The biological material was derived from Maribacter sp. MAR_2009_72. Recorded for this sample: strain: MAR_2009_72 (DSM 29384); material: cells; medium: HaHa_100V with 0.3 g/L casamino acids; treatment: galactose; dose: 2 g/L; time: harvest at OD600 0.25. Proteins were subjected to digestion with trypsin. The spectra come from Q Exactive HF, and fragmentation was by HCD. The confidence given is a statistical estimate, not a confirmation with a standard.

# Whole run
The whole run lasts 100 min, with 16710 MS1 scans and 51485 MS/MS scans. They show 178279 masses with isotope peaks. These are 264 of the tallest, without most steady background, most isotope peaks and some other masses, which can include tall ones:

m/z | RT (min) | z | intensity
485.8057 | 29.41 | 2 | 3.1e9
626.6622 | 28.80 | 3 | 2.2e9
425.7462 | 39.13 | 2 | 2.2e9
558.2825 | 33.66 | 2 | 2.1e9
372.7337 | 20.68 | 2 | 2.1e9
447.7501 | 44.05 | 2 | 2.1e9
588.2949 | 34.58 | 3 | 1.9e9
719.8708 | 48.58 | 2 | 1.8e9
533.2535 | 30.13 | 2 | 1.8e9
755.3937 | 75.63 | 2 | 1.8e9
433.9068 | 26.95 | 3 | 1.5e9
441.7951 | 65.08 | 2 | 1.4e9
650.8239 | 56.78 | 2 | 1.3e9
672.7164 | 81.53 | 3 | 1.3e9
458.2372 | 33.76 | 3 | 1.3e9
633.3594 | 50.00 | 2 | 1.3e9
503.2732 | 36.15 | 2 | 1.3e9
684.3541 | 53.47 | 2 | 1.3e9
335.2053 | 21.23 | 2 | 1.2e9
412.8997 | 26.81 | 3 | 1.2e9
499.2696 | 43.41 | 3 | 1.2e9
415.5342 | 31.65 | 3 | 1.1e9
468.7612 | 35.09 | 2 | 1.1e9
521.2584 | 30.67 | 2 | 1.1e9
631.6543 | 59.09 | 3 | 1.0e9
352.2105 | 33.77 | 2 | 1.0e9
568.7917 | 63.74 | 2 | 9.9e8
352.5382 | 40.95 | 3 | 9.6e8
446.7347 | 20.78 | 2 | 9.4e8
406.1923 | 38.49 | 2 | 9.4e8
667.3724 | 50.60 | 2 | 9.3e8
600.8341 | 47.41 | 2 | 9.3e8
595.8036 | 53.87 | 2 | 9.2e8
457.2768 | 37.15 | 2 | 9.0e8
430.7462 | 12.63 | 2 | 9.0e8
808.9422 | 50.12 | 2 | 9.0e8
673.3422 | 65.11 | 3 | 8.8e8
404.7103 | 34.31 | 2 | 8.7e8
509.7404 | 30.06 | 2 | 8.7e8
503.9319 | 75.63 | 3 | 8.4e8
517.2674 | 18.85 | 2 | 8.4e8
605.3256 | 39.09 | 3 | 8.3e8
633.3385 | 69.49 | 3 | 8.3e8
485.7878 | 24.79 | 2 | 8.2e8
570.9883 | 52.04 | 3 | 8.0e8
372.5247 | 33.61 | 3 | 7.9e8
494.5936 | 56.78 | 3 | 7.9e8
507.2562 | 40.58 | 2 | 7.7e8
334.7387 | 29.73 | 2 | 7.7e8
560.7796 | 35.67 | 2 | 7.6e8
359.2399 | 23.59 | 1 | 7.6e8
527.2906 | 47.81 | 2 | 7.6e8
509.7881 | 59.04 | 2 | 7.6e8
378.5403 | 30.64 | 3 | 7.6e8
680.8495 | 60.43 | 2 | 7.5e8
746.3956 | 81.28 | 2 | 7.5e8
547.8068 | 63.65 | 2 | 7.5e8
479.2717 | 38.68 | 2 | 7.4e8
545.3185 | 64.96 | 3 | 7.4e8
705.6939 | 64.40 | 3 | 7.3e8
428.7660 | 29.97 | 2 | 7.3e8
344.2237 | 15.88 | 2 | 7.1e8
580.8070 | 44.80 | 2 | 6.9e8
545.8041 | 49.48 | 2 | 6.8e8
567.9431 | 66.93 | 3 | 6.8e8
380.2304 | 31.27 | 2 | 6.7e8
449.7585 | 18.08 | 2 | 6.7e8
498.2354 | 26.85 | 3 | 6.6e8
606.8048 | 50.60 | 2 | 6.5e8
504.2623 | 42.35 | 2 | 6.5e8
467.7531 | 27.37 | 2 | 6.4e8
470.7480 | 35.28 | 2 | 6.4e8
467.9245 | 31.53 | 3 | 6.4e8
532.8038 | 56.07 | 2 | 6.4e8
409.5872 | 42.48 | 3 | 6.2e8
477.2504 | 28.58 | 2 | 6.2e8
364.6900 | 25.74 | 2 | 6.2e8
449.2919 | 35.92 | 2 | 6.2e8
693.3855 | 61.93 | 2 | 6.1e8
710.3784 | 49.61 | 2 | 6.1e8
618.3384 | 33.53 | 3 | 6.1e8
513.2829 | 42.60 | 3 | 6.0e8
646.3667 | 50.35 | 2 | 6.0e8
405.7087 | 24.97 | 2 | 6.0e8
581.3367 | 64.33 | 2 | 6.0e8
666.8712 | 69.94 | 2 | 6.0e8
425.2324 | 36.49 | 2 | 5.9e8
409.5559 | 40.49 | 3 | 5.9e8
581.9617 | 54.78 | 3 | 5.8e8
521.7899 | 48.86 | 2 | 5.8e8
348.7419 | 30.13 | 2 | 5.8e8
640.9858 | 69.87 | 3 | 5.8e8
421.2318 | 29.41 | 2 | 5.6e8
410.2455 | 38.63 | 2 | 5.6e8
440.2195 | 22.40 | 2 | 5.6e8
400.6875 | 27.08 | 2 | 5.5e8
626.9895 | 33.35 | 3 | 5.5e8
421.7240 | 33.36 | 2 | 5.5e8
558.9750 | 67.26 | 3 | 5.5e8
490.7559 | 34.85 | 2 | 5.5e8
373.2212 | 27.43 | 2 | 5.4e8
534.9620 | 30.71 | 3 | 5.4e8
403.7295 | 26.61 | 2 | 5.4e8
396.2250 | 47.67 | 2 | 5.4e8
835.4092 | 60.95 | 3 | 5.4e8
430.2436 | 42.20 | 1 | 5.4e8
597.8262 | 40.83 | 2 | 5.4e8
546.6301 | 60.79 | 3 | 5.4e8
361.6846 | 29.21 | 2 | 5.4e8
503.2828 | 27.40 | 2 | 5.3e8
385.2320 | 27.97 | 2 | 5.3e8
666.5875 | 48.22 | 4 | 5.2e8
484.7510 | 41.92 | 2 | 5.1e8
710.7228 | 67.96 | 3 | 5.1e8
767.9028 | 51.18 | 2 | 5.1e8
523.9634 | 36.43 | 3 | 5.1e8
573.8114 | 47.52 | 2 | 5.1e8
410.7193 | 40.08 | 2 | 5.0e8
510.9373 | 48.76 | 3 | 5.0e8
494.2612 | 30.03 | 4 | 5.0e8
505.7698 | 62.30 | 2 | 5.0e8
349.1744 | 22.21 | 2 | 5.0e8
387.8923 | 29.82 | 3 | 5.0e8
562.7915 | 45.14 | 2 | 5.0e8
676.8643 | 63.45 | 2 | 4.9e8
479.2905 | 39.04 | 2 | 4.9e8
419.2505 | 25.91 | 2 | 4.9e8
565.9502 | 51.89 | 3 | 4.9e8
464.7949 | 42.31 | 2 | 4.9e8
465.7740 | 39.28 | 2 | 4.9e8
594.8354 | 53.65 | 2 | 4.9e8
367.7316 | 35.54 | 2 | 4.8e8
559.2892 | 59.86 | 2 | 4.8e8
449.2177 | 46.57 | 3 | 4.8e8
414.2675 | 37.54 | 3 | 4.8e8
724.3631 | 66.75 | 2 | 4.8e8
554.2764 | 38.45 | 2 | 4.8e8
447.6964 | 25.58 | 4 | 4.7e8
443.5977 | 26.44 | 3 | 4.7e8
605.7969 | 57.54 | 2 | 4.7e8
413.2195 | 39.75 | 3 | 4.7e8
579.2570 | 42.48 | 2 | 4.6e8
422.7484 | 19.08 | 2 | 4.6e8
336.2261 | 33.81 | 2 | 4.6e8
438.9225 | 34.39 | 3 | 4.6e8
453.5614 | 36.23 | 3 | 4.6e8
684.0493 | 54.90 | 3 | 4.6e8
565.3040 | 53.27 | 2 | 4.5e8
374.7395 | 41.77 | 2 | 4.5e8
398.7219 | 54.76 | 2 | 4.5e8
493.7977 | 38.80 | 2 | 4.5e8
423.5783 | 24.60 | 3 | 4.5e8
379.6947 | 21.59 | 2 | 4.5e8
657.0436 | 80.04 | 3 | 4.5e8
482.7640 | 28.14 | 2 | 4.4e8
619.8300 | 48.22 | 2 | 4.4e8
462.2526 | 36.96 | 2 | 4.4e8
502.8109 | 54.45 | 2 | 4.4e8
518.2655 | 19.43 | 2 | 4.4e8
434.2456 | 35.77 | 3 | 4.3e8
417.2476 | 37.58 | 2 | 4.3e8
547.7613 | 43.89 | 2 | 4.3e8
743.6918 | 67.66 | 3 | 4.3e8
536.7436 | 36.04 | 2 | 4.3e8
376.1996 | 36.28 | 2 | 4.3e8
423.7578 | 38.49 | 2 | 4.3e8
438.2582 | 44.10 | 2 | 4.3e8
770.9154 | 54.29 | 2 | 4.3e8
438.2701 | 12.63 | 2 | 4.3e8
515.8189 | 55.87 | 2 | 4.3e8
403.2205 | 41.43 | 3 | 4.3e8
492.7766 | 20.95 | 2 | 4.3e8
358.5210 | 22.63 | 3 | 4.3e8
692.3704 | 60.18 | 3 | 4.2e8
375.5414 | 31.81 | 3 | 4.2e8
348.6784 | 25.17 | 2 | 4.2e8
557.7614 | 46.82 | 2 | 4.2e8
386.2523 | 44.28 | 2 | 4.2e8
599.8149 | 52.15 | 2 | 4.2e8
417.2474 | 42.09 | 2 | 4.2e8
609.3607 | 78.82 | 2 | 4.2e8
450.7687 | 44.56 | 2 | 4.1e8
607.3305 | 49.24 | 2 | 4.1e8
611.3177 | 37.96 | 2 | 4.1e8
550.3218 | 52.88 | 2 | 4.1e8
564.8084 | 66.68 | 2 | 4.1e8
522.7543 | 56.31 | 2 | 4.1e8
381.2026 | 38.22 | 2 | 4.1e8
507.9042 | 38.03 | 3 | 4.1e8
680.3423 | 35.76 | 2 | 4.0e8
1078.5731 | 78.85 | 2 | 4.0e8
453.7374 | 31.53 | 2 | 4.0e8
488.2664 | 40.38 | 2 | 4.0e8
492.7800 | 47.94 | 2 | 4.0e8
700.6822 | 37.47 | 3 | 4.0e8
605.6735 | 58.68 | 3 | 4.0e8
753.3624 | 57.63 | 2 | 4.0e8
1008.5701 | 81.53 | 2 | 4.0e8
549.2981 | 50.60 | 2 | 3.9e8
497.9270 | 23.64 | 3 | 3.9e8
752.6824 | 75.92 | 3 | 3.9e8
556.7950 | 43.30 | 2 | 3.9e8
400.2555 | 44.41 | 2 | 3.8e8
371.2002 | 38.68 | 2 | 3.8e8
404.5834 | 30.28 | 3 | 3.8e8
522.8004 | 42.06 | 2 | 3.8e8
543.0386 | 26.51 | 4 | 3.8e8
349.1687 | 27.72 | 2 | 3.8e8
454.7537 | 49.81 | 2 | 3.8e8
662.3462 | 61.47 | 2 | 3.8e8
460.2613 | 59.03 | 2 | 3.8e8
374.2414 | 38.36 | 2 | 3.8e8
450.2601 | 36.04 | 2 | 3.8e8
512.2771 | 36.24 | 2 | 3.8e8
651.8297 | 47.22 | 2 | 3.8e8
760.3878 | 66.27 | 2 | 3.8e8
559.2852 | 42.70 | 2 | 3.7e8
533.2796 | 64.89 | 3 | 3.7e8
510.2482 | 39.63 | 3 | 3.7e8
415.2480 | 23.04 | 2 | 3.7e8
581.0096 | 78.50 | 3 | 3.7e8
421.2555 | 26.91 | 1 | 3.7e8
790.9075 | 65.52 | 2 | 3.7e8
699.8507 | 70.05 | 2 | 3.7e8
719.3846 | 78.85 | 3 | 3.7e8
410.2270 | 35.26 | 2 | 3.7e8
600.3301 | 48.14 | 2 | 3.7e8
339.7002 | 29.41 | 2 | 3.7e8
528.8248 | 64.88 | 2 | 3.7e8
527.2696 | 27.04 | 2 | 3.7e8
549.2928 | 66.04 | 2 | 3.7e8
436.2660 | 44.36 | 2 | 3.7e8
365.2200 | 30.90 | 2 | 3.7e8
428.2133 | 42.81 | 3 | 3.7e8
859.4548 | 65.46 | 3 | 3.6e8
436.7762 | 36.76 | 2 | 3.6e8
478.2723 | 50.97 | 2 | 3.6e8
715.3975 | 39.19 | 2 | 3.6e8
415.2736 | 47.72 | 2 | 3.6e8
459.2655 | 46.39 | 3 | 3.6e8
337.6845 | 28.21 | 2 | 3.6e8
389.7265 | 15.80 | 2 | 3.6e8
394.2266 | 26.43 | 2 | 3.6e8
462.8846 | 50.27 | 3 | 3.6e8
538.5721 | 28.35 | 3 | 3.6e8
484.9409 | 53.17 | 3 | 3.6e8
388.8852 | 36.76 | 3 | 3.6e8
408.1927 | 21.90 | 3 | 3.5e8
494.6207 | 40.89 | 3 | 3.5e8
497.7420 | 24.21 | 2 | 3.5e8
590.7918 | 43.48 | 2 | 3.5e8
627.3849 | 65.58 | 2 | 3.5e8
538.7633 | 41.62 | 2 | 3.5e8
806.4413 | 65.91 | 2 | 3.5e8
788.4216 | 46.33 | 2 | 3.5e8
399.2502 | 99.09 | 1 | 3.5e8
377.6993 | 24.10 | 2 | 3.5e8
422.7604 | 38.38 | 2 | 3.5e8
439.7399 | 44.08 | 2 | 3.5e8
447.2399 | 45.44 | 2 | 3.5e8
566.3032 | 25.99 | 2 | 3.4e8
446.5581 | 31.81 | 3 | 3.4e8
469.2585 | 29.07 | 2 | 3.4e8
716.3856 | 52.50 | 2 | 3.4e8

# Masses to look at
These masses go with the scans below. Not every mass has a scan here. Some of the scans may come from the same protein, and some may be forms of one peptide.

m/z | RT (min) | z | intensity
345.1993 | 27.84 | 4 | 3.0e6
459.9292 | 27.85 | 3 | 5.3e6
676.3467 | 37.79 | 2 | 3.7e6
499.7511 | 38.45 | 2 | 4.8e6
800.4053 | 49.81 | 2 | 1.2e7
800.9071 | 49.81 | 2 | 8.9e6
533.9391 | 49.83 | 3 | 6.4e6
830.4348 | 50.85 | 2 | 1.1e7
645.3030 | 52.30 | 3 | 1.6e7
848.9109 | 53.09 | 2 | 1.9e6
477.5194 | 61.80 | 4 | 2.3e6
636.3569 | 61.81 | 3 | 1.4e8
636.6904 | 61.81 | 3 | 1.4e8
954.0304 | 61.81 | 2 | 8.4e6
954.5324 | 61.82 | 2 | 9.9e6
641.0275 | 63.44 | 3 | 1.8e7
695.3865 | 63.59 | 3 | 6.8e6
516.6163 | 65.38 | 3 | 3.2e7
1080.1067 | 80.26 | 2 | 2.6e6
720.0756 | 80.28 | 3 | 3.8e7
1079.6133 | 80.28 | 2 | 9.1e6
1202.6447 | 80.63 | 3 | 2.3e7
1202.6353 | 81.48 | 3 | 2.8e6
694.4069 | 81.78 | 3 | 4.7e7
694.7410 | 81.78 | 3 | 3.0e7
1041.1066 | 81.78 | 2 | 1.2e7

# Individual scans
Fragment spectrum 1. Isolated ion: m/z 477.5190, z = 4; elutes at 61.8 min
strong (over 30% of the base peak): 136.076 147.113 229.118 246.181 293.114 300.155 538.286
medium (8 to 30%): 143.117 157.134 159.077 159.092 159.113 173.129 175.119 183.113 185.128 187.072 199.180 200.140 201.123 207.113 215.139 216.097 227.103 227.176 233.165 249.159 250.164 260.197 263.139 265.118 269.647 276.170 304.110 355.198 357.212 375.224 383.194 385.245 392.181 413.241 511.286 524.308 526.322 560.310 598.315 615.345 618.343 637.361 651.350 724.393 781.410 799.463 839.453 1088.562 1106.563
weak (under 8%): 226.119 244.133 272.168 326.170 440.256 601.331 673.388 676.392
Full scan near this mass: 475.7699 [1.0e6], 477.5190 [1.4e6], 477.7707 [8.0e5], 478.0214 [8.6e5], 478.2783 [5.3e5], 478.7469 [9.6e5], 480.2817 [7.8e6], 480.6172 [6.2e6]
Fragment assignments: y1 +K = 147.113, y2 +V = 246.181, y3 +E = 375.224, y4 +Y = 538.286, y4++ = 269.647, y5 +V = 637.361, y6 +S = 724.393, y7 +G = 781.410, y10 +PEV = 1106.563, b2 +ID = 229.118, b3 +A = 300.155, b4 +L = 413.241, b5 +L = 526.322, b6 +F = 673.388, y3-H2O = 357.212, y10-H2O = 1088.562, b13-H2O++ = 676.392, a2 = 201.123, a4 = 385.245, internal AL-CO = 157.134, internal DA-CO = 159.077, internal AL = 185.128, internal DA = 187.072, internal LL-CO = 199.180, internal PE = 227.103, internal LL = 227.176, internal VY = 263.139, internal YE-CO = 265.118, internal FK = 276.170, internal YE = 293.114, internal PEV = 326.170, internal KPE = 355.198, internal PEVG = 383.194, internal VYE = 392.181, immonium Y = 136.076
First choice: IDALLFKPEVGSVYEVK [99%]

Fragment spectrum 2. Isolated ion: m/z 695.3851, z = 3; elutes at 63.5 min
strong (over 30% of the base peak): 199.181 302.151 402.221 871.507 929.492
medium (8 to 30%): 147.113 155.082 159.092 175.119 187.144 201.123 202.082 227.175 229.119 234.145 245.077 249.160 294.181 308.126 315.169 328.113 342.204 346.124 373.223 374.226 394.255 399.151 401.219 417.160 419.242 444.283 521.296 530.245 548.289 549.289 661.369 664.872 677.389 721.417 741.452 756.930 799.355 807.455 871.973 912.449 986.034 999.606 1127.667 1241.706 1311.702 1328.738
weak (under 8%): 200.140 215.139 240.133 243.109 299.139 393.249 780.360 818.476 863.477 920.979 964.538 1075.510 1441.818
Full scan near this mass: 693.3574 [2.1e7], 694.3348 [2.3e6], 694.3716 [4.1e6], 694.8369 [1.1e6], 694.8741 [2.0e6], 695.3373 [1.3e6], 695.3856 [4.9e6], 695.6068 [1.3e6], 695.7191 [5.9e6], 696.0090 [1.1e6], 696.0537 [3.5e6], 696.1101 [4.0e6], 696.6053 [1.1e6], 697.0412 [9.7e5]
Fragment assignments: y1 +R = 175.119, y3 +MI = 419.242, y4 +E = 548.289, y5 +L = 661.369, y7 +PI = 871.507, y8 +K = 999.606, y9 +Q = 1127.667, y10 +N = 1241.706, y11 +S = 1328.738, y11++ = 664.872, y12 +L = 1441.818, y12++ = 721.417, y13++ +A = 756.930, y14++ +T = 807.455, y15++ +E = 871.973, y16++ +D = 929.492, y17++ +L = 986.034, b2 +IL = 227.175, b3 +D = 342.204, y3-NH3 = 402.221, y11-NH3 = 1311.702, y15-NH3++ = 863.477, y16-NH3++ = 920.979, a2 = 199.181, internal LS = 201.123, internal SN = 202.082, internal LD = 229.119, internal NQ = 243.109, internal DE = 245.077, internal LSN = 315.169, internal DET-H2O = 328.113, internal DET = 346.124, internal DETA = 417.160
First choice: ILDETALSNQKPILEMIR [99%]

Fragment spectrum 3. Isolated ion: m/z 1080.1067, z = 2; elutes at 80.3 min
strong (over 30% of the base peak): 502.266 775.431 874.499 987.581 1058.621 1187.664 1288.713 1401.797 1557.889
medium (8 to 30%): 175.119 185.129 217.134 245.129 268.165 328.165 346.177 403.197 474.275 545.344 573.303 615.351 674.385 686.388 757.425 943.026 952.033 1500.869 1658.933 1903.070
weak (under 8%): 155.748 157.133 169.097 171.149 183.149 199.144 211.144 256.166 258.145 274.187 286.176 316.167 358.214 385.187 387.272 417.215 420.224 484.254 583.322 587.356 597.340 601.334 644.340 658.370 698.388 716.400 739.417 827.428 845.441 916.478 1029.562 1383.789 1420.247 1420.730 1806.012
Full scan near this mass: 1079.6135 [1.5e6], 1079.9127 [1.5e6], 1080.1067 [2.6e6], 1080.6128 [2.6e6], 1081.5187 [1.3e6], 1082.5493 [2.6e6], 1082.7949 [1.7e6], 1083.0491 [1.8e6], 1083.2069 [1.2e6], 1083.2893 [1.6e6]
Fragment assignments: y1 +R = 175.119, y2 +V = 274.187, y3 +L = 387.272, y5 +GT = 545.344, y6 +E = 674.385, y7 +T = 775.431, y8 +V = 874.499, y9 +L = 987.581, y10 +A = 1058.621, y11 +E = 1187.664, y12 +T = 1288.713, y13 +L = 1401.797, y14 +V = 1500.869, y15 +G = 1557.889, y16 +T = 1658.933, y17 +F = 1806.012, y18 +P = 1903.070, y18++ = 952.033, b2 +IA = 185.129, b3 +A = 256.166, b6 +PFT = 601.334, b8 +GV = 757.425, b14 = 1383.789, y18-H2O++ = 943.026, b6-H2O = 583.322, b8-H2O = 739.417, a2 = 157.133, internal AP = 169.097, internal PF-CO = 217.134, internal PF = 245.129, internal TGV = 258.145, internal APF = 316.167, internal PFT-H2O = 328.165, internal PFT = 346.177, internal PFTG = 403.197, internal APFT = 417.215, internal PFTGV = 502.266, internal PFTGVL = 615.351
First choice: IAAPFTGVLTEALVTEGTLVR with an M+1 precursor [99%]
From: HlyD family efflux transporter periplasmic adaptor subunit (V1I91_10615, A0ABU7IU87, Maribacter cobaltidurans)

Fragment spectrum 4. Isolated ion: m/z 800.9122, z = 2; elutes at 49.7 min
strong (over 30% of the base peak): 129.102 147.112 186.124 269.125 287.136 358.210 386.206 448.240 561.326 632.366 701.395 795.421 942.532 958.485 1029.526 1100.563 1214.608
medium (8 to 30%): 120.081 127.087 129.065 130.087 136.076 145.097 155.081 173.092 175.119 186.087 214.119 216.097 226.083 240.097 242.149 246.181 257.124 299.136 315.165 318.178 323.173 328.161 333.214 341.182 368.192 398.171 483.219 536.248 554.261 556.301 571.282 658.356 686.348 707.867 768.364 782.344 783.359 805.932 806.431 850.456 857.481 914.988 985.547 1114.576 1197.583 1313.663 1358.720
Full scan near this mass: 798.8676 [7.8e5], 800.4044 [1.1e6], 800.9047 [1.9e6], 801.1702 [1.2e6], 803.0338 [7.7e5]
Fragment assignments: y1 +K = 147.112, y2 +V = 246.181, y3 +S = 333.214, y4 +D = 448.240, y5 +L = 561.326, y6 +A = 632.366, y7 +Y = 795.421, y8 +Y = 958.485, y9 +A = 1029.526, y10 +A = 1100.563, y11 +N = 1214.608, y12 +V = 1313.663, b2 +AT = 173.092, b3 +N = 287.136, b4 +V = 386.206, b6 +NA = 571.282, y1-H2O = 129.102, y1-NH3 = 130.087, y11-NH3 = 1197.583, b2-H2O = 155.081, b3-H2O = 269.125, b4-H2O = 368.192, b5-NH3 = 483.219, b6-NH3 = 554.261, a2 = 145.097, a4 = 358.210, internal NA = 186.087, internal NV-CO = 186.124, internal NV = 214.119, internal TN = 216.097, internal NAA = 257.124, internal TNV = 315.165, internal NVN = 328.161, internal AYY = 398.171, immonium Y = 136.076
First choice: ATNVNAAYYALDSVK with an M+1 precursor [99%]

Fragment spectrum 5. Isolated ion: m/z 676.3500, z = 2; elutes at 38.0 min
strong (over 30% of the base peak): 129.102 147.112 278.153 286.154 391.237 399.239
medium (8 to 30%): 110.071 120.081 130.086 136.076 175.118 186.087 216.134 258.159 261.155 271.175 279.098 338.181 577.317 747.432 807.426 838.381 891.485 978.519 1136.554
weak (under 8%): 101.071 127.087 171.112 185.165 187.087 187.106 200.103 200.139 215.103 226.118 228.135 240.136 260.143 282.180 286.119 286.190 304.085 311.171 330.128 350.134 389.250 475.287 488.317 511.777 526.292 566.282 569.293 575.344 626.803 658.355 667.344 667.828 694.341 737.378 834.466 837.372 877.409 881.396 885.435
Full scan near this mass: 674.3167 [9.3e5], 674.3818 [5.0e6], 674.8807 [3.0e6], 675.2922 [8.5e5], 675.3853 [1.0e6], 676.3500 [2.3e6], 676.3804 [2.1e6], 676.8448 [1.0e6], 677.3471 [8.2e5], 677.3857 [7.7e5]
Fragment assignments: y1 +K = 147.112, y2 +N = 261.155, y4 +LT = 475.287, y6 +FD = 737.378, y10 = 1136.554, b2 +SK = 216.134, b8 = 877.409, y1-H2O = 129.102, y1-NH3 = 130.086, prec-H2O++ = 667.344, prec-NH3++ = 667.828, immonium F = 120.081
First choice: SKGENVFDLTNK [90%]

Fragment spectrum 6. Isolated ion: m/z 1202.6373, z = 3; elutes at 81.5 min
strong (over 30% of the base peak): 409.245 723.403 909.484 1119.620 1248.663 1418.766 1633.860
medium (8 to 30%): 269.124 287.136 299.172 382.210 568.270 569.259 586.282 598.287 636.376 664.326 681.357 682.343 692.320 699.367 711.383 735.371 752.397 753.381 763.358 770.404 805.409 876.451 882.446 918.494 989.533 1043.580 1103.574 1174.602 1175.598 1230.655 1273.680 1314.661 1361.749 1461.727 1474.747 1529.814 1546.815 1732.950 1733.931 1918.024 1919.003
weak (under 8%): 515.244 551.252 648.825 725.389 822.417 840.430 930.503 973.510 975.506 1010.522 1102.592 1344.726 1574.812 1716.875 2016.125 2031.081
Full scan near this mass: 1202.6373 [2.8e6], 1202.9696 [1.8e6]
Fragment assignments: y3 +YVK = 409.245, y5 +NI = 636.376, y6 +S = 723.403, y7 +W = 909.484, y9 +PI = 1119.620, y10 +E = 1248.663, y11 +I = 1361.749, y12 +G = 1418.766, y13 +Q = 1546.815, y14 +S = 1633.860, y15 +V = 1732.950, y17 +GQ = 1918.024, y18 +L = 2031.081, b3 +NAT = 287.136, b5 +LN[+0.9840] = 515.244, b6 +A = 586.282, b7 +I = 699.367, b8 +A = 770.404, b14 = 1314.661, b15 +F = 1461.727, b16 +I = 1574.812, y9-NH3 = 1102.592, y10-H2O = 1230.655, y11-NH3 = 1344.726, y13-NH3 = 1529.814, b3-H2O = 269.124, b4-H2O = 382.210, b6-H2O = 568.270, b6-NH3 = 569.259, b7-H2O = 681.357, b7-NH3 = 682.343, b8-H2O = 752.397, b8-NH3 = 753.381, internal LGQ = 299.172, internal PIWSNI = 711.383
First choice: NATLN[+0.9840]AIAPTTSSAFILGQVSQGIEPIWSNIYVK with an M+1 precursor [90%]

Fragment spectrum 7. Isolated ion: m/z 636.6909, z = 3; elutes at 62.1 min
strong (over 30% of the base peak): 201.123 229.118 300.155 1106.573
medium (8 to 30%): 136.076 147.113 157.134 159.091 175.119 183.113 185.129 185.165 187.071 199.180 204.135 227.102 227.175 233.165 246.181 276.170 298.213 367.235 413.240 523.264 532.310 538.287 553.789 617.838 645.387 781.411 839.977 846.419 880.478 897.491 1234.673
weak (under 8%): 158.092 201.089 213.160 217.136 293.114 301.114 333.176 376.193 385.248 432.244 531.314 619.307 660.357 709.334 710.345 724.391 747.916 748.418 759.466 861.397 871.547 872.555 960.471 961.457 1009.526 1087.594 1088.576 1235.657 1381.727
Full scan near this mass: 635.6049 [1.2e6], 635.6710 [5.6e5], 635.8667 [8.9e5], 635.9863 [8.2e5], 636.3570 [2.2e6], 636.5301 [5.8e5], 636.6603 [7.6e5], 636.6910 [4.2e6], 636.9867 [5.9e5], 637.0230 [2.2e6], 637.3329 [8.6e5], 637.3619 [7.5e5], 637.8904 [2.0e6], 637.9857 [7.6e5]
Fragment assignments: y1 +K = 147.113, y2 +V = 246.181, y4 +YE = 538.287, y6 +SV = 724.391, y7 +G = 781.411, y8 +V = 880.478, y9 +E = 1009.526, y10 +P = 1106.573, y10++ = 553.789, y11 +K = 1234.673, y11++ = 617.838, y12 +F = 1381.727, y13++ +L = 747.916, y15++ +AL = 839.977, y16++ +D = 897.491, b2 +ID = 229.118, b3 +A = 300.155, b4 +L = 413.240, a2 = 201.123, internal AL-CO = 157.134, internal AL = 185.129, internal DA = 187.071, internal LL-CO = 199.180, internal PE = 227.102, internal LL = 227.175, internal FK = 276.170, internal YE = 293.114, internal ALL = 298.213, immonium Y = 136.076, y13++ 13C = 748.418
First choice: IDALLFKPEVGSVYEVK with an M+1 precursor [99%]

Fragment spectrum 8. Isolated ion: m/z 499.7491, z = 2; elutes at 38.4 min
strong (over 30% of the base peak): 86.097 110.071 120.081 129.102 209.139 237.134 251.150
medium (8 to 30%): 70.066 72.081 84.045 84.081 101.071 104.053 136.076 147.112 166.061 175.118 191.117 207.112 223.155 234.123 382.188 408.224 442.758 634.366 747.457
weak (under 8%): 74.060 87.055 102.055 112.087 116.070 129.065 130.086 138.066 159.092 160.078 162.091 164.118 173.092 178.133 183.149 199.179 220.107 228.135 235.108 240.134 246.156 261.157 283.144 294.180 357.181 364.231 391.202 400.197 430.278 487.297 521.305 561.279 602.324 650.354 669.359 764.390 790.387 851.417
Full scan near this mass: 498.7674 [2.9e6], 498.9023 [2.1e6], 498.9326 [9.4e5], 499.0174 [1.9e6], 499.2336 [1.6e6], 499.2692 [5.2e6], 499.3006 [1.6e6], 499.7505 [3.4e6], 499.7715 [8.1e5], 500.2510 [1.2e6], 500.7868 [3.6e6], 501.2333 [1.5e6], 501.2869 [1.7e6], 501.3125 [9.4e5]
Fragment assignments: y1 +K = 147.112, y2 +F = 294.180, y3 +N = 408.224, y4 +I = 521.305, y4++ = 261.157, y5 +E = 650.354, y6 +N = 764.390, y7 +S = 851.417, b2 +FS = 235.108, y1-H2O = 129.102, y1-NH3 = 130.086, y3-NH3 = 391.202, a2 = 207.112, immonium E-H2O = 84.045, immonium K-NH3 = 84.081, immonium L/I = 86.097, immonium N = 87.055, immonium E = 102.055, immonium F = 120.081
First choice: FSNEINFK [99%]

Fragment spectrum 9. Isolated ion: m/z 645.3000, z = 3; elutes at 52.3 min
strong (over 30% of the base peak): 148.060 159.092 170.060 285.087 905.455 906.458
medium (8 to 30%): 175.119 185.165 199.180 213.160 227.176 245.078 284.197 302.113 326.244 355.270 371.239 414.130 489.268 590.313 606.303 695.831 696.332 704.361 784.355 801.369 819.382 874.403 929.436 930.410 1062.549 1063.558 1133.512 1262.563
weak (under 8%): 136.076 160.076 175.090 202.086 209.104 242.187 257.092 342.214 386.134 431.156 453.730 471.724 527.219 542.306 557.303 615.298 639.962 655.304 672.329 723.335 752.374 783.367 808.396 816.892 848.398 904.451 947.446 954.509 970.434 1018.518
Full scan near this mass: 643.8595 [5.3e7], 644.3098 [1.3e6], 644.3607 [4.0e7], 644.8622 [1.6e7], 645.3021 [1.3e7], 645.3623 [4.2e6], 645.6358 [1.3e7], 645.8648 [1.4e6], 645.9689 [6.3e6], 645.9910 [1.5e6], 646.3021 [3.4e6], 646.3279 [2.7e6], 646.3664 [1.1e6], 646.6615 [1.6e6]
Fragment assignments: y1 +E = 148.060, y5 = 489.268, y6 +T = 590.313, y7 +N = 704.361, y8 +D = 819.382, y9 +Q = 947.446, y10 +W = 1133.512, y11 +E = 1262.563, y12++ +K = 695.831, y13++ +L = 752.374, y14++ +E = 816.892, y15++ +D = 874.403, b2 +WD = 302.113, b3 +E = 431.156, b5 +LK = 672.329, b6 +E = 801.369, y9-H2O = 929.436, y9-NH3 = 930.410, y14-NH3++ = 808.396, b5-NH3 = 655.304, b6-H2O = 783.367, b6-NH3 = 784.355, b7-NH3 = 970.434, internal LK = 242.187, internal DE = 245.078, internal KGGV = 342.214, immonium W = 159.092, y12++ 13C = 696.332
First choice: WDELKEWQDNTKGGVE [99%]
Likely also present: ILGVPSYADPVR, 2+, precursor 643.86. Ions: y1 = 175.119, b2 = 227.176, b3 = 284.197, y3 = 371.239, y5 = 557.303, y8 = 904.451

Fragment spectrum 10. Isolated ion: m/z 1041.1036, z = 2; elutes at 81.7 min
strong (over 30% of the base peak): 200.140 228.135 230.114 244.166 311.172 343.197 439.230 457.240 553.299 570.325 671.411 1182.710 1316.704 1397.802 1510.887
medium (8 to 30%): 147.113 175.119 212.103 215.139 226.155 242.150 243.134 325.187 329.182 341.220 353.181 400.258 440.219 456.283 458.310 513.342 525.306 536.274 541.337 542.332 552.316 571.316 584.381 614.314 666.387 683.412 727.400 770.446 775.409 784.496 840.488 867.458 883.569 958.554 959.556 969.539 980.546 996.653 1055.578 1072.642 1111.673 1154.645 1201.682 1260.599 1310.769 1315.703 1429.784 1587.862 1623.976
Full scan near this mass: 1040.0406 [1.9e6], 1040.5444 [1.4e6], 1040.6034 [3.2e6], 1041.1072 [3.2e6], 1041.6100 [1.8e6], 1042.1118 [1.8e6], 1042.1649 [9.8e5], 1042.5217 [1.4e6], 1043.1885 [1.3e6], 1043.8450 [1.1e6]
Fragment assignments: y1 +K = 147.113, y2 +P = 244.166, y4 +GV = 400.258, y5 +L = 513.342, y6 +A = 584.381, y7 +S = 671.411, y8 +I = 784.496, y9 +V = 883.569, y10 +I = 996.653, y11 +D = 1111.673, y12 +A = 1182.710, y13 +Q = 1310.769, y14 +S = 1397.802, y15 +I = 1510.887, y16 +I = 1623.976, b2 +NI = 228.135, b3 +T = 329.182, b4 +Q = 457.240, b5 +I = 570.325, b6 +I = 683.412, b7 +S = 770.446, b9 +QA = 969.539, y2-H2O = 226.155, b3-H2O = 311.172, b4-H2O = 439.230, b4-NH3 = 440.219, b5-H2O = 552.316, b5-NH3 = 553.299, b6-NH3 = 666.387, a2 = 200.140, a5 = 542.332, internal TQ-H2O = 212.103, internal IT = 215.139, internal TQ = 230.114, internal QI = 242.150, internal ITQ-H2O = 325.187, internal ALGV = 341.220, internal ITQ = 343.197, internal ITQI = 456.283
First choice: NITQIISQADIVISALGVPK with an M+1 precursor [99%]

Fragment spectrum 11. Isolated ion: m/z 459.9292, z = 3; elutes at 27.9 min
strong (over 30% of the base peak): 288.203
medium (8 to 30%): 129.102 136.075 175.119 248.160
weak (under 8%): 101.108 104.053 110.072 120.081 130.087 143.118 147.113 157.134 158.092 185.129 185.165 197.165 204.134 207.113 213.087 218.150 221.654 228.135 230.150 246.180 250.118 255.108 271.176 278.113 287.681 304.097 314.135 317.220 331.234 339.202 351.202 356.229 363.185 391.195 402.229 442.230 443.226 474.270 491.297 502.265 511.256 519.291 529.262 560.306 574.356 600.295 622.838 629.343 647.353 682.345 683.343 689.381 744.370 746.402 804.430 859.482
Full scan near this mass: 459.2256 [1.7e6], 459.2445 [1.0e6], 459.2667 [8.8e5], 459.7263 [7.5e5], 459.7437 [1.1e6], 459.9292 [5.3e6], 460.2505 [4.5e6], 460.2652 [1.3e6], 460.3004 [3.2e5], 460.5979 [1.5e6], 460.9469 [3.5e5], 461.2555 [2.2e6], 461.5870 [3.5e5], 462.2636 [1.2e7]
Fragment assignments: y1 +K = 147.113, y2 +A = 218.150, y3 +L = 331.234, y5 +DK = 574.356, y5++ = 287.681, y6 +D = 689.381, y7 +G = 746.402, y8 +L = 859.482, b3 +KIN = 356.229, b4 +Y = 519.291, b7 +LGD = 804.430, y1-H2O = 129.102, y1-NH3 = 130.087, y4-NH3++ = 221.654, b3-NH3 = 339.202, b4-NH3 = 502.265, a1 = 101.108, a4 = 491.297, immonium Y = 136.075
First choice: KINYLGDDKLAK [99%]

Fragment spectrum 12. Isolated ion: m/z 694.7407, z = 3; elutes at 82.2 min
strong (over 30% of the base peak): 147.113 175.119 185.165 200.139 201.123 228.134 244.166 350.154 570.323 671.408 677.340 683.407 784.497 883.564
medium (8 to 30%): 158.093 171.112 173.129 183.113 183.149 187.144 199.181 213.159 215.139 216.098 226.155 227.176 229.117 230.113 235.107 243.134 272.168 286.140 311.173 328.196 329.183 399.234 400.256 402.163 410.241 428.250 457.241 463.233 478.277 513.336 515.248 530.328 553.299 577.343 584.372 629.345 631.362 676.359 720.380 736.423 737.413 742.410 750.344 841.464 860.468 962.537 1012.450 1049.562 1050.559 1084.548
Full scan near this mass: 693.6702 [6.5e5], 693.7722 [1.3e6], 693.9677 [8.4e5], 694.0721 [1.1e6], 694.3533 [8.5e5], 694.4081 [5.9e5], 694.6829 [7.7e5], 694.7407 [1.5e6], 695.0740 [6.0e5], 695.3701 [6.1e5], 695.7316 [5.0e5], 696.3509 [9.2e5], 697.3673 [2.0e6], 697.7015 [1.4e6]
Fragment assignments: y1 +K = 147.113, y2 +P = 244.166, y4 +GV = 400.256, y5 +L = 513.336, y6 +A = 584.372, y7 +S = 671.408, y8 +I = 784.497, y9 +V = 883.564, b2 +NI = 228.134, b3 +T = 329.183, b4 +Q = 457.241, b5 +I = 570.323, b6 +I = 683.407, y2-H2O = 226.155, b3-H2O = 311.173, b5-NH3 = 553.299, a2 = 200.139, internal SQAD = 402.163
First choice: NITQIISQADIVISALGVPK with an M+2 precursor [99%]

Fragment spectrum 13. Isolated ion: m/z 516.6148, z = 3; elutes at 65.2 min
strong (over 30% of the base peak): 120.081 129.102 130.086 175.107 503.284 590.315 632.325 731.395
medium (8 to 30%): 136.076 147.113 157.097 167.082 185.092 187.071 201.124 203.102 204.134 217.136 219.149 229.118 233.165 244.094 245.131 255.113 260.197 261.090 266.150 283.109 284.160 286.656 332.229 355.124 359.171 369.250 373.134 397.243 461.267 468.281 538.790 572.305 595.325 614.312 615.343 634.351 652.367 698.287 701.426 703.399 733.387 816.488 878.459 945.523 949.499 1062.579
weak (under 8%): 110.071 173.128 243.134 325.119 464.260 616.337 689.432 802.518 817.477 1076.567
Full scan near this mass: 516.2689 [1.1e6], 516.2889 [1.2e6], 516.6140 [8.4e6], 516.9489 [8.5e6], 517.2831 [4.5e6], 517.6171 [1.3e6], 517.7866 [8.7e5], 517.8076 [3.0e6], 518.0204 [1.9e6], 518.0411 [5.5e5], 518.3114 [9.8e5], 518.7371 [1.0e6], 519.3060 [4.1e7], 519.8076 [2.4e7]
Fragment assignments: y1 +K = 147.113, y2 +G = 204.134, y3 +K = 332.229, y4 +E = 461.267, y5 +E = 590.315, y6 +L = 703.399, y7 +L = 816.488, y8 +E = 945.523, y9 +M = 1076.567, y9++ = 538.790, y10++ +L = 595.325, b3 +NPF = 359.171, y1-H2O = 129.102, y1-NH3 = 130.086, y5-H2O = 572.305, y5-H2O++ = 286.656, y8-H2O++ = 464.260, immonium F = 120.081
First choice: NPFLMELLEEKGK [90%]
Likely also present: TTPSVIAFVEGGEIK, 3+, precursor 516.62. Ions: b2 = 203.102, y2 = 260.197, y5 = 503.284, y6 = 632.325, y7 = 731.395, y8 = 878.459, y9 = 949.499, y10 = 1062.579

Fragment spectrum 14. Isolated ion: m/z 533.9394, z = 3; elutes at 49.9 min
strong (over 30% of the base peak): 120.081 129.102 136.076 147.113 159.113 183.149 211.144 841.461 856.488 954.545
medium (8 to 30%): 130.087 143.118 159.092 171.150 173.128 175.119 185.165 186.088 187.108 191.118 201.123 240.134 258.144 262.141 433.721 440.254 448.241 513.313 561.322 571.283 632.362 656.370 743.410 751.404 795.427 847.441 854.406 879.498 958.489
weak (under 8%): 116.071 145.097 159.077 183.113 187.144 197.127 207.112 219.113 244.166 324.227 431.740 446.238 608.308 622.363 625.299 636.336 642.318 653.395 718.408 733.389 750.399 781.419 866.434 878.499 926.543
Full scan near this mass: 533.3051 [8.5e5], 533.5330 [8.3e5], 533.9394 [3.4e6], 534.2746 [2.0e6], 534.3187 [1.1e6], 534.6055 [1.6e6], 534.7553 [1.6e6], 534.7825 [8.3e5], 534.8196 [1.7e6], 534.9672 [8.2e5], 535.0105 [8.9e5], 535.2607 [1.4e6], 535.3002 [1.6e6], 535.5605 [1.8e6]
Fragment assignments: y1 +K = 147.113, y4 +DSV = 448.241, y5 +L = 561.322, y6 +A = 632.362, y7 +Y = 795.427, y8 +Y = 958.489, b6 = 571.283, b7 +A = 642.318, y1-H2O = 129.102, y1-NH3 = 130.087, b7-NH3 = 625.299, a2 = 145.097, immonium Y = 136.076
First choice: ATNVNAAYYALDSVK [99%]

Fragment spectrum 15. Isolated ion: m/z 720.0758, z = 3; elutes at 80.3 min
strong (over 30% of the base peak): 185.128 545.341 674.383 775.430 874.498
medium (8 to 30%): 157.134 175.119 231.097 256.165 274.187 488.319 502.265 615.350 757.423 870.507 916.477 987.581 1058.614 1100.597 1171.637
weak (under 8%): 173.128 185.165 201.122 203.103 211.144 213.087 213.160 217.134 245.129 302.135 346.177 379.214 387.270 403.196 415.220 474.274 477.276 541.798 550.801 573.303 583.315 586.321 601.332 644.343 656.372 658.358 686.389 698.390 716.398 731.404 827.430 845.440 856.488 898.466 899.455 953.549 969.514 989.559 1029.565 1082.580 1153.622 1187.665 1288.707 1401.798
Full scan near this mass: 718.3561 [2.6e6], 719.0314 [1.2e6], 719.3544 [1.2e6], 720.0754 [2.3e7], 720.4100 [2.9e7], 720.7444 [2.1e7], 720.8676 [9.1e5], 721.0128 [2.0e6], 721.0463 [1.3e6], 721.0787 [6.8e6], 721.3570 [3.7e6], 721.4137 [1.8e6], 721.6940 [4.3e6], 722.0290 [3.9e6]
Fragment assignments: y1 +R = 175.119, y2 +V = 274.187, y3 +L = 387.270, y4 +T = 488.319, y5 +G = 545.341, y6 +E = 674.383, y7 +T = 775.430, y8 +V = 874.498, y9 +L = 987.581, y10 +A = 1058.614, y11 +E = 1187.665, y12 +T = 1288.707, y13 +L = 1401.798, b2 +IA = 185.128, b3 +A = 256.165, b6 +PFT = 601.332, b7 +G = 658.358, b8 +V = 757.423, b9 +L = 870.507, b11 +TE = 1100.597, b12 +A = 1171.637, y6-H2O = 656.372, y7-H2O++ = 379.214, y8-H2O = 856.488, b10-H2O = 953.549, b11-H2O = 1082.580, b12-H2O = 1153.622, a2 = 157.134, internal VT-CO = 173.128, internal VL-CO = 185.165, internal VT = 201.122, internal TE-CO = 203.103, internal TE-H2O = 213.087, internal VL = 213.160, internal PF-CO = 217.134, internal TE = 231.097, internal PF = 245.129, internal TEA = 302.135, internal PFT = 346.177, internal PFTG = 403.196, internal LTEA = 415.220, internal PFTGV = 502.265, internal PFTGVL = 615.350
First choice: IAAPFTGVLTEALVTEGTLVR [99%]
From: HlyD family efflux transporter periplasmic adaptor subunit (V1I91_10615, A0ABU7IU87, Maribacter cobaltidurans)

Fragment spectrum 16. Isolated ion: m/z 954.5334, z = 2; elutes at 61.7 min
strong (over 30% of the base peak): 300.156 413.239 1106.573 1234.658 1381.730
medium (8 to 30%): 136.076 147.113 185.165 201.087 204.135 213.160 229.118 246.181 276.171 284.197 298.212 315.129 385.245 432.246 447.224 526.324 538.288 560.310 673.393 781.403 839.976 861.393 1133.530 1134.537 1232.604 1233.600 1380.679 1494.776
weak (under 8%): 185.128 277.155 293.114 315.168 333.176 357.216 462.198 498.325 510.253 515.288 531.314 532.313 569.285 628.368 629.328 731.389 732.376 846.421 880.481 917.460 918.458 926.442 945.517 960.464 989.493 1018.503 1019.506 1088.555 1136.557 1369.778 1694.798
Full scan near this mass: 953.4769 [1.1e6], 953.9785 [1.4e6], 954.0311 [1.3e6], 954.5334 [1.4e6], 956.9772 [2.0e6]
Fragment assignments: y1 +K = 147.113, y2 +V = 246.181, y4 +YE = 538.288, y7 +GSV = 781.403, y8 +V = 880.481, y10 +PE = 1106.573, y11 +K = 1234.658, y12 +F = 1381.730, y15++ +ALL = 839.976, b2 +ID = 229.118, b3 +A = 300.156, b4 +L = 413.239, b5 +L = 526.324, b6 +F = 673.393, b13 = 1369.778, y3-H2O = 357.216, y10-H2O = 1088.555, a4 = 385.245, a5 = 498.325, prec-NH3++ = 945.517, internal AL = 185.128, internal FK = 276.171, internal YE = 293.114, internal ALL = 298.212, immonium Y = 136.076
First choice: IDALLFKPEVGSVYEVK with an M+1 precursor [99%]

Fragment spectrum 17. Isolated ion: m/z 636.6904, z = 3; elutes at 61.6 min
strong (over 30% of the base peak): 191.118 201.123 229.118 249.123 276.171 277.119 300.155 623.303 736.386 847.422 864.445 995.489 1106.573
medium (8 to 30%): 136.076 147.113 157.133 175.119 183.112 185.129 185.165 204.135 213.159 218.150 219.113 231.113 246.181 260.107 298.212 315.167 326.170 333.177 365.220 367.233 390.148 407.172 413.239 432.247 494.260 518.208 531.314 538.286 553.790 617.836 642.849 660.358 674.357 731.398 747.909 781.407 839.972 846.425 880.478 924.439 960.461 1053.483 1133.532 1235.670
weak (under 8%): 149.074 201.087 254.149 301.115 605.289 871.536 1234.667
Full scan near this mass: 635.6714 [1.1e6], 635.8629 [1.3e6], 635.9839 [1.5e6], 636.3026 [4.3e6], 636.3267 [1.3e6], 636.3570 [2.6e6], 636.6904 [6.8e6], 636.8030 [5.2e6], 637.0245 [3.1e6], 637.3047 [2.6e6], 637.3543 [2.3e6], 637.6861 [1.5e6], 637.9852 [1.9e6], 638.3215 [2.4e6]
Fragment assignments: y1 +K = 147.113, y2 +V = 246.181, y4 +YE = 538.286, y7 +GSV = 781.407, y8 +V = 880.478, y10 +PE = 1106.573, y10++ = 553.790, y11 +K = 1234.667, y11++ = 617.836, y13++ +LF = 747.909, y15++ +AL = 839.972, b2 +ID = 229.118, b3 +A = 300.155, b4 +L = 413.239, a2 = 201.123, internal ALL = 298.212, internal PEV = 326.170, immonium Y = 136.076, y11 13C = 1235.670
First choice: IDALLFKPEVGSVYEVK with an M+1 precursor [99%]

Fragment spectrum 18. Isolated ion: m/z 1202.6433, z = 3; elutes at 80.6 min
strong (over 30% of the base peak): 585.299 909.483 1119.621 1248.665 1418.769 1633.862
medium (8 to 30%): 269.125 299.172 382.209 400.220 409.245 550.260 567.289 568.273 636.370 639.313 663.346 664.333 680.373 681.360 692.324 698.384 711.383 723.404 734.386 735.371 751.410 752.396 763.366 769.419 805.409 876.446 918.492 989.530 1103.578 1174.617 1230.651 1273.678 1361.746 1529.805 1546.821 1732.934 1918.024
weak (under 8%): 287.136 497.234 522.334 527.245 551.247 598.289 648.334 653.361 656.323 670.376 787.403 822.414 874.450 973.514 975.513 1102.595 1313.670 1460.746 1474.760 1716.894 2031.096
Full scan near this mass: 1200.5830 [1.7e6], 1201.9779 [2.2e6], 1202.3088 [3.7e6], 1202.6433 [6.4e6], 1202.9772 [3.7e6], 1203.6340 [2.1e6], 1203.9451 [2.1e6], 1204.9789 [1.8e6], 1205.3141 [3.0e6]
Fragment assignments: y3 +YVK = 409.245, y4 +I = 522.334, y5 +N = 636.370, y6 +S = 723.404, y7 +W = 909.483, y9 +PI = 1119.621, y10 +E = 1248.665, y11 +I = 1361.746, y12 +G = 1418.769, y13 +Q = 1546.821, y14 +S = 1633.862, y15 +V = 1732.934, y17 +GQ = 1918.024, y18 +L = 2031.096, b3 +NAT = 287.136, b4 +L = 400.220, b6 +NA = 585.299, b7 +I = 698.384, b8 +A = 769.419, b14 = 1313.670, b15 +F = 1460.746, y9-NH3 = 1102.595, y10-H2O = 1230.651, y13-NH3 = 1529.805, b3-H2O = 269.125, b4-H2O = 382.209, b5-NH3 = 497.234, b6-H2O = 567.289, b6-NH3 = 568.273, b7-H2O = 680.373, b7-NH3 = 681.360, b8-H2O = 751.410, b8-NH3 = 752.396, internal LNA = 299.172, internal PIWSNI = 711.383
First choice: NATLNAIAPTTSSAFILGQVSQGIEPIWSNIYVK with an M+2 precursor [99%]

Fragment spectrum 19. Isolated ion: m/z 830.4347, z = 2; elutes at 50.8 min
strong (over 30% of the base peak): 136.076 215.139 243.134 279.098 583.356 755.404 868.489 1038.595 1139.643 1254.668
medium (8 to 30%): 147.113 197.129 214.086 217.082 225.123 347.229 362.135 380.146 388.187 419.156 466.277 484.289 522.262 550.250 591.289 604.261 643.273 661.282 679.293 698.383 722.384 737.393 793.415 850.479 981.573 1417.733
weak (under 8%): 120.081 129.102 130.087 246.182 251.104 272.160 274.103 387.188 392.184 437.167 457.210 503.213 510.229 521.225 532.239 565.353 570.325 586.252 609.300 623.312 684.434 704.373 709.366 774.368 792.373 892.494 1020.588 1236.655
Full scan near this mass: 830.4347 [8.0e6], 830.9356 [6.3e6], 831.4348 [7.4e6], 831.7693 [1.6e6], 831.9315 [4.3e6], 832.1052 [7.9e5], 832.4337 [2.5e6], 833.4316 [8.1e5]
Fragment assignments: y1 +K = 147.113, y2 +V = 246.182, y3 +T = 347.229, y4 +H = 484.289, y5 +V = 583.356, y6 +D = 698.383, y7 +G = 755.404, y8 +I = 868.489, y9 +I = 981.573, y10 +G = 1038.595, y11 +T = 1139.643, y11++ = 570.325, y12 +D = 1254.668, y13 +Y = 1417.733, y13++ = 709.366, b2 +EI = 243.134, b4 +YD = 521.225, b6 +TG = 679.293, b7 +I = 792.373, y1-H2O = 129.102, y1-NH3 = 130.087, y4-H2O = 466.277, y7-H2O = 737.393, y8-H2O = 850.479, y10-H2O = 1020.588, y12-H2O = 1236.655, b2-H2O = 225.123, b3-H2O = 388.187, b4-H2O = 503.213, b5-H2O = 604.261, b6-H2O = 661.282, b7-H2O = 774.368, a2 = 215.139, internal DT = 217.082, internal YD-CO = 251.104, internal TGI = 272.160, internal DTG = 274.103, internal YD = 279.098, internal YDT-H2O = 362.135, internal YDT = 380.146, internal DTGI = 387.188, internal IYD = 392.184, internal YDTG = 437.167, immonium Y = 136.076
First choice: EIYDTGIIGDVHTVK [99%]

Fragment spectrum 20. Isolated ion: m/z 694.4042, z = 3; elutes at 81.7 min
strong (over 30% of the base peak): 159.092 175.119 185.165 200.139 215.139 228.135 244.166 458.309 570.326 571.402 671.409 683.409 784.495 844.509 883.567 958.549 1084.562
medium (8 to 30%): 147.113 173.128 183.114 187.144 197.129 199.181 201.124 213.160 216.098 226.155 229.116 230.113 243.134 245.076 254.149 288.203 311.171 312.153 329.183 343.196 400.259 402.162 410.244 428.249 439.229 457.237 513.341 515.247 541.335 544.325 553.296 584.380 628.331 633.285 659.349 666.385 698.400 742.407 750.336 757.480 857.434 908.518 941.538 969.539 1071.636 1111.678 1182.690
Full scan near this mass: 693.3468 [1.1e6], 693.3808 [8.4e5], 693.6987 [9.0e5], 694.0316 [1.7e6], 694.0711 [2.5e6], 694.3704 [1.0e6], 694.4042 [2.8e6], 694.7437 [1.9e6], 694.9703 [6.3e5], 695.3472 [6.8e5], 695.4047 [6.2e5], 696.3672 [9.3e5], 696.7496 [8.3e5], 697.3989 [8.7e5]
Fragment assignments: y1 +K = 147.113, y2 +P = 244.166, y4 +GV = 400.259, y5 +L = 513.341, y6 +A = 584.380, y7 +S = 671.409, y8 +I = 784.495, y9 +V = 883.567, y11 +DI = 1111.678, b2 +NI = 228.135, b3 +T = 329.183, b4 +Q = 457.237, b5 +I = 570.326, b6 +I = 683.409, b9 +SQA = 969.539, b10 +D = 1084.562, y2-H2O = 226.155, b3-H2O = 311.171, b3-NH3 = 312.153, b4-H2O = 439.229, b5-NH3 = 553.296, b6-NH3 = 666.385, a2 = 200.139, a9 = 941.538, internal IS-CO = 173.128, internal IS-H2O = 183.114, internal IV-CO = 185.165, internal IT-CO = 187.144, internal VP = 197.129, internal IS = 201.124, internal IV = 213.160, internal IT = 215.139, internal SQ = 216.098, internal TQ = 230.113, internal GVP = 254.149, internal ITQ = 343.196, internal SQAD = 402.162
First choice: NITQIISQADIVISALGVPK with an M+1 precursor [99%]

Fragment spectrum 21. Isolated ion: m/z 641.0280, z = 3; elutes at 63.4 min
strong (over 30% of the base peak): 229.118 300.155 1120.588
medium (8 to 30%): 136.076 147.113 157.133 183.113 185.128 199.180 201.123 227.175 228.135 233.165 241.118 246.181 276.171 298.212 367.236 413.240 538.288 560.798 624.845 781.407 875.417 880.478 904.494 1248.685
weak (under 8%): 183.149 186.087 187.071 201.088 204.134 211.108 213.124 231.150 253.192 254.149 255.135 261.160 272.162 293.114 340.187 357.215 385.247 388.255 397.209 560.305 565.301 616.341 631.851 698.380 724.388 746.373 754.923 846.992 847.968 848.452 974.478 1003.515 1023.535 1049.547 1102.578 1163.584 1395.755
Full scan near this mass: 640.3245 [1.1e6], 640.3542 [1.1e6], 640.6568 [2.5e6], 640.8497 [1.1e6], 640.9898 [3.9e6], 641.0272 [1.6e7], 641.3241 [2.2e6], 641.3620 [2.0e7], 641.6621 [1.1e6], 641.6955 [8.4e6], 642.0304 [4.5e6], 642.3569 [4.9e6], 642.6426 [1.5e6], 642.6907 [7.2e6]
Relative to scan 1, this peptide measures about 14.02 Da heavier. Recurring here: scan 1's b2, b3, b4, y1, y2, y4, y6 and y7. Moved by the same mass: that scan's y10 to 1120.588.
Fragment assignments: y1 +K = 147.113, y2 +V = 246.181, y4 +YE = 538.288, y6 +SV = 724.388, y7 +G = 781.407, y8 +V = 880.478, y9 +E[+14.0157] = 1023.535, y10 +P = 1120.588, y10++ = 560.798, y11 +K = 1248.685, y11++ = 624.845, y12 +F = 1395.755, y12++ = 698.380, y13++ +L = 754.923, y16++ +DAL = 904.494, b2 +ID = 229.118, b3 +A = 300.155, b4 +L = 413.240, y3-H2O = 357.215, y10-H2O = 1102.578, b2-H2O = 211.108, a2 = 201.123, a3 = 272.162, a4 = 385.247, internal AL-CO = 157.133, internal AL = 185.128, internal DA = 187.071, internal LL-CO = 199.180, internal PE[+14.0157]-CO = 213.124, internal LL = 227.175, internal LF-CO = 233.165, internal PE[+14.0157] = 241.118, internal LF = 261.160, internal FK = 276.171, internal YE = 293.114, internal ALL = 298.212, internal PE[+14.0157]V = 340.187, internal PE[+14.0157]VG = 397.209, immonium Y = 136.076
First choice: IDALLFKPE[+14.0157]VGSVYEVK [90%]

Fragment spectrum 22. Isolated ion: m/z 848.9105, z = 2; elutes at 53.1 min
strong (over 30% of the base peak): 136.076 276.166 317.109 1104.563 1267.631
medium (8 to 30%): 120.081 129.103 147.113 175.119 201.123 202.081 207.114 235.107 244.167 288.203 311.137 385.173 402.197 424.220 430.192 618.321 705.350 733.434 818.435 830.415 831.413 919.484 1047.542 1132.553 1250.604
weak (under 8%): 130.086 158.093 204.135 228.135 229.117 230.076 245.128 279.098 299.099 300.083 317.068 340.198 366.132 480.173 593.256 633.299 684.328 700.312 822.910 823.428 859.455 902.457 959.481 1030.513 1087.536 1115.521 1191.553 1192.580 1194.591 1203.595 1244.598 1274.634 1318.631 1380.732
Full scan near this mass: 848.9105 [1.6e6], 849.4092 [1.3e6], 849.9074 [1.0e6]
Fragment assignments: y1 +R = 175.119, y2 +T = 276.166, y5 +NLD = 618.321, y6 +S = 705.350, y7 +L = 818.435, y8 +T = 919.484, y9 +Q = 1047.542, y10 +G = 1104.563, y11 +Y = 1267.631, b2 +SN = 202.081, b3 +D = 317.109, b4 +I = 430.192, b5 +Y = 593.256, y1-NH3 = 158.093, y8-NH3 = 902.457, y9-NH3 = 1030.513, y10-NH3 = 1087.536, y11-NH3 = 1250.604, b3-H2O = 299.099, b3-NH3 = 300.083, a4 = 402.197, internal LS = 201.123, internal NL = 228.135, internal DI = 229.117, internal ND = 230.076, immonium Y = 136.076
First choice: SNDIYGQTLSNLDTR [99%]

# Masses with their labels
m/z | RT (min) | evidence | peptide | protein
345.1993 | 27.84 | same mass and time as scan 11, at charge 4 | KINYLGDDKLAK | -
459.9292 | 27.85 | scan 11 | KINYLGDDKLAK | -
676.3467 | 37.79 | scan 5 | SKGENVFDLTNK | -
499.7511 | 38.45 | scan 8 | FSNEINFK | -
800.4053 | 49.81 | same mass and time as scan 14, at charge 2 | ATNVNAAYYALDSVK | -
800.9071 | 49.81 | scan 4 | ATNVNAAYYALDSVK with an M+1 precursor | -
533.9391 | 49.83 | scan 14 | ATNVNAAYYALDSVK | -
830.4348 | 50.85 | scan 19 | EIYDTGIIGDVHTVK | -
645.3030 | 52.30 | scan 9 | WDELKEWQDNTKGGVE | -
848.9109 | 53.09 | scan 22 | SNDIYGQTLSNLDTR | -
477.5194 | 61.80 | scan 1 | IDALLFKPEVGSVYEVK | -
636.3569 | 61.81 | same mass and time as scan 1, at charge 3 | IDALLFKPEVGSVYEVK | -
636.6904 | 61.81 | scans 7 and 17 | IDALLFKPEVGSVYEVK with an M+1 precursor | -
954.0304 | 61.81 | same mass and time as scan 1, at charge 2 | IDALLFKPEVGSVYEVK | -
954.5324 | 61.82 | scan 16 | IDALLFKPEVGSVYEVK with an M+1 precursor | -
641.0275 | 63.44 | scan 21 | IDALLFKPE[+14.0157]VGSVYEVK | -
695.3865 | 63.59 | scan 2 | ILDETALSNQKPILEMIR | -
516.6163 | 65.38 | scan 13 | NPFLMELLEEKGK | -
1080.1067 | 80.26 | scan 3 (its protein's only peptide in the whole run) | IAAPFTGVLTEALVTEGTLVR with an M+1 precursor | HlyD family efflux transporter periplasmic adaptor subunit (A0ABU7IU87) (rests on one peptide)
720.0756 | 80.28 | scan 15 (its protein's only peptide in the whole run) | IAAPFTGVLTEALVTEGTLVR | HlyD family efflux transporter periplasmic adaptor subunit (A0ABU7IU87) (rests on one peptide)
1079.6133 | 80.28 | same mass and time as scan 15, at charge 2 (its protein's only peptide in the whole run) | IAAPFTGVLTEALVTEGTLVR | HlyD family efflux transporter periplasmic adaptor subunit (A0ABU7IU87) (rests on one peptide)
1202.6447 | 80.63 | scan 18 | NATLNAIAPTTSSAFILGQVSQGIEPIWSNIYVK with an M+2 precursor | -
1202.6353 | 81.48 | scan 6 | NATLN[+0.9840]AIAPTTSSAFILGQVSQGIEPIWSNIYVK with an M+1 precursor | -
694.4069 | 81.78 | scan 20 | NITQIISQADIVISALGVPK with an M+1 precursor | -
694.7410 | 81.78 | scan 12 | NITQIISQADIVISALGVPK with an M+2 precursor | -
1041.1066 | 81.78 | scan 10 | NITQIISQADIVISALGVPK with an M+1 precursor | -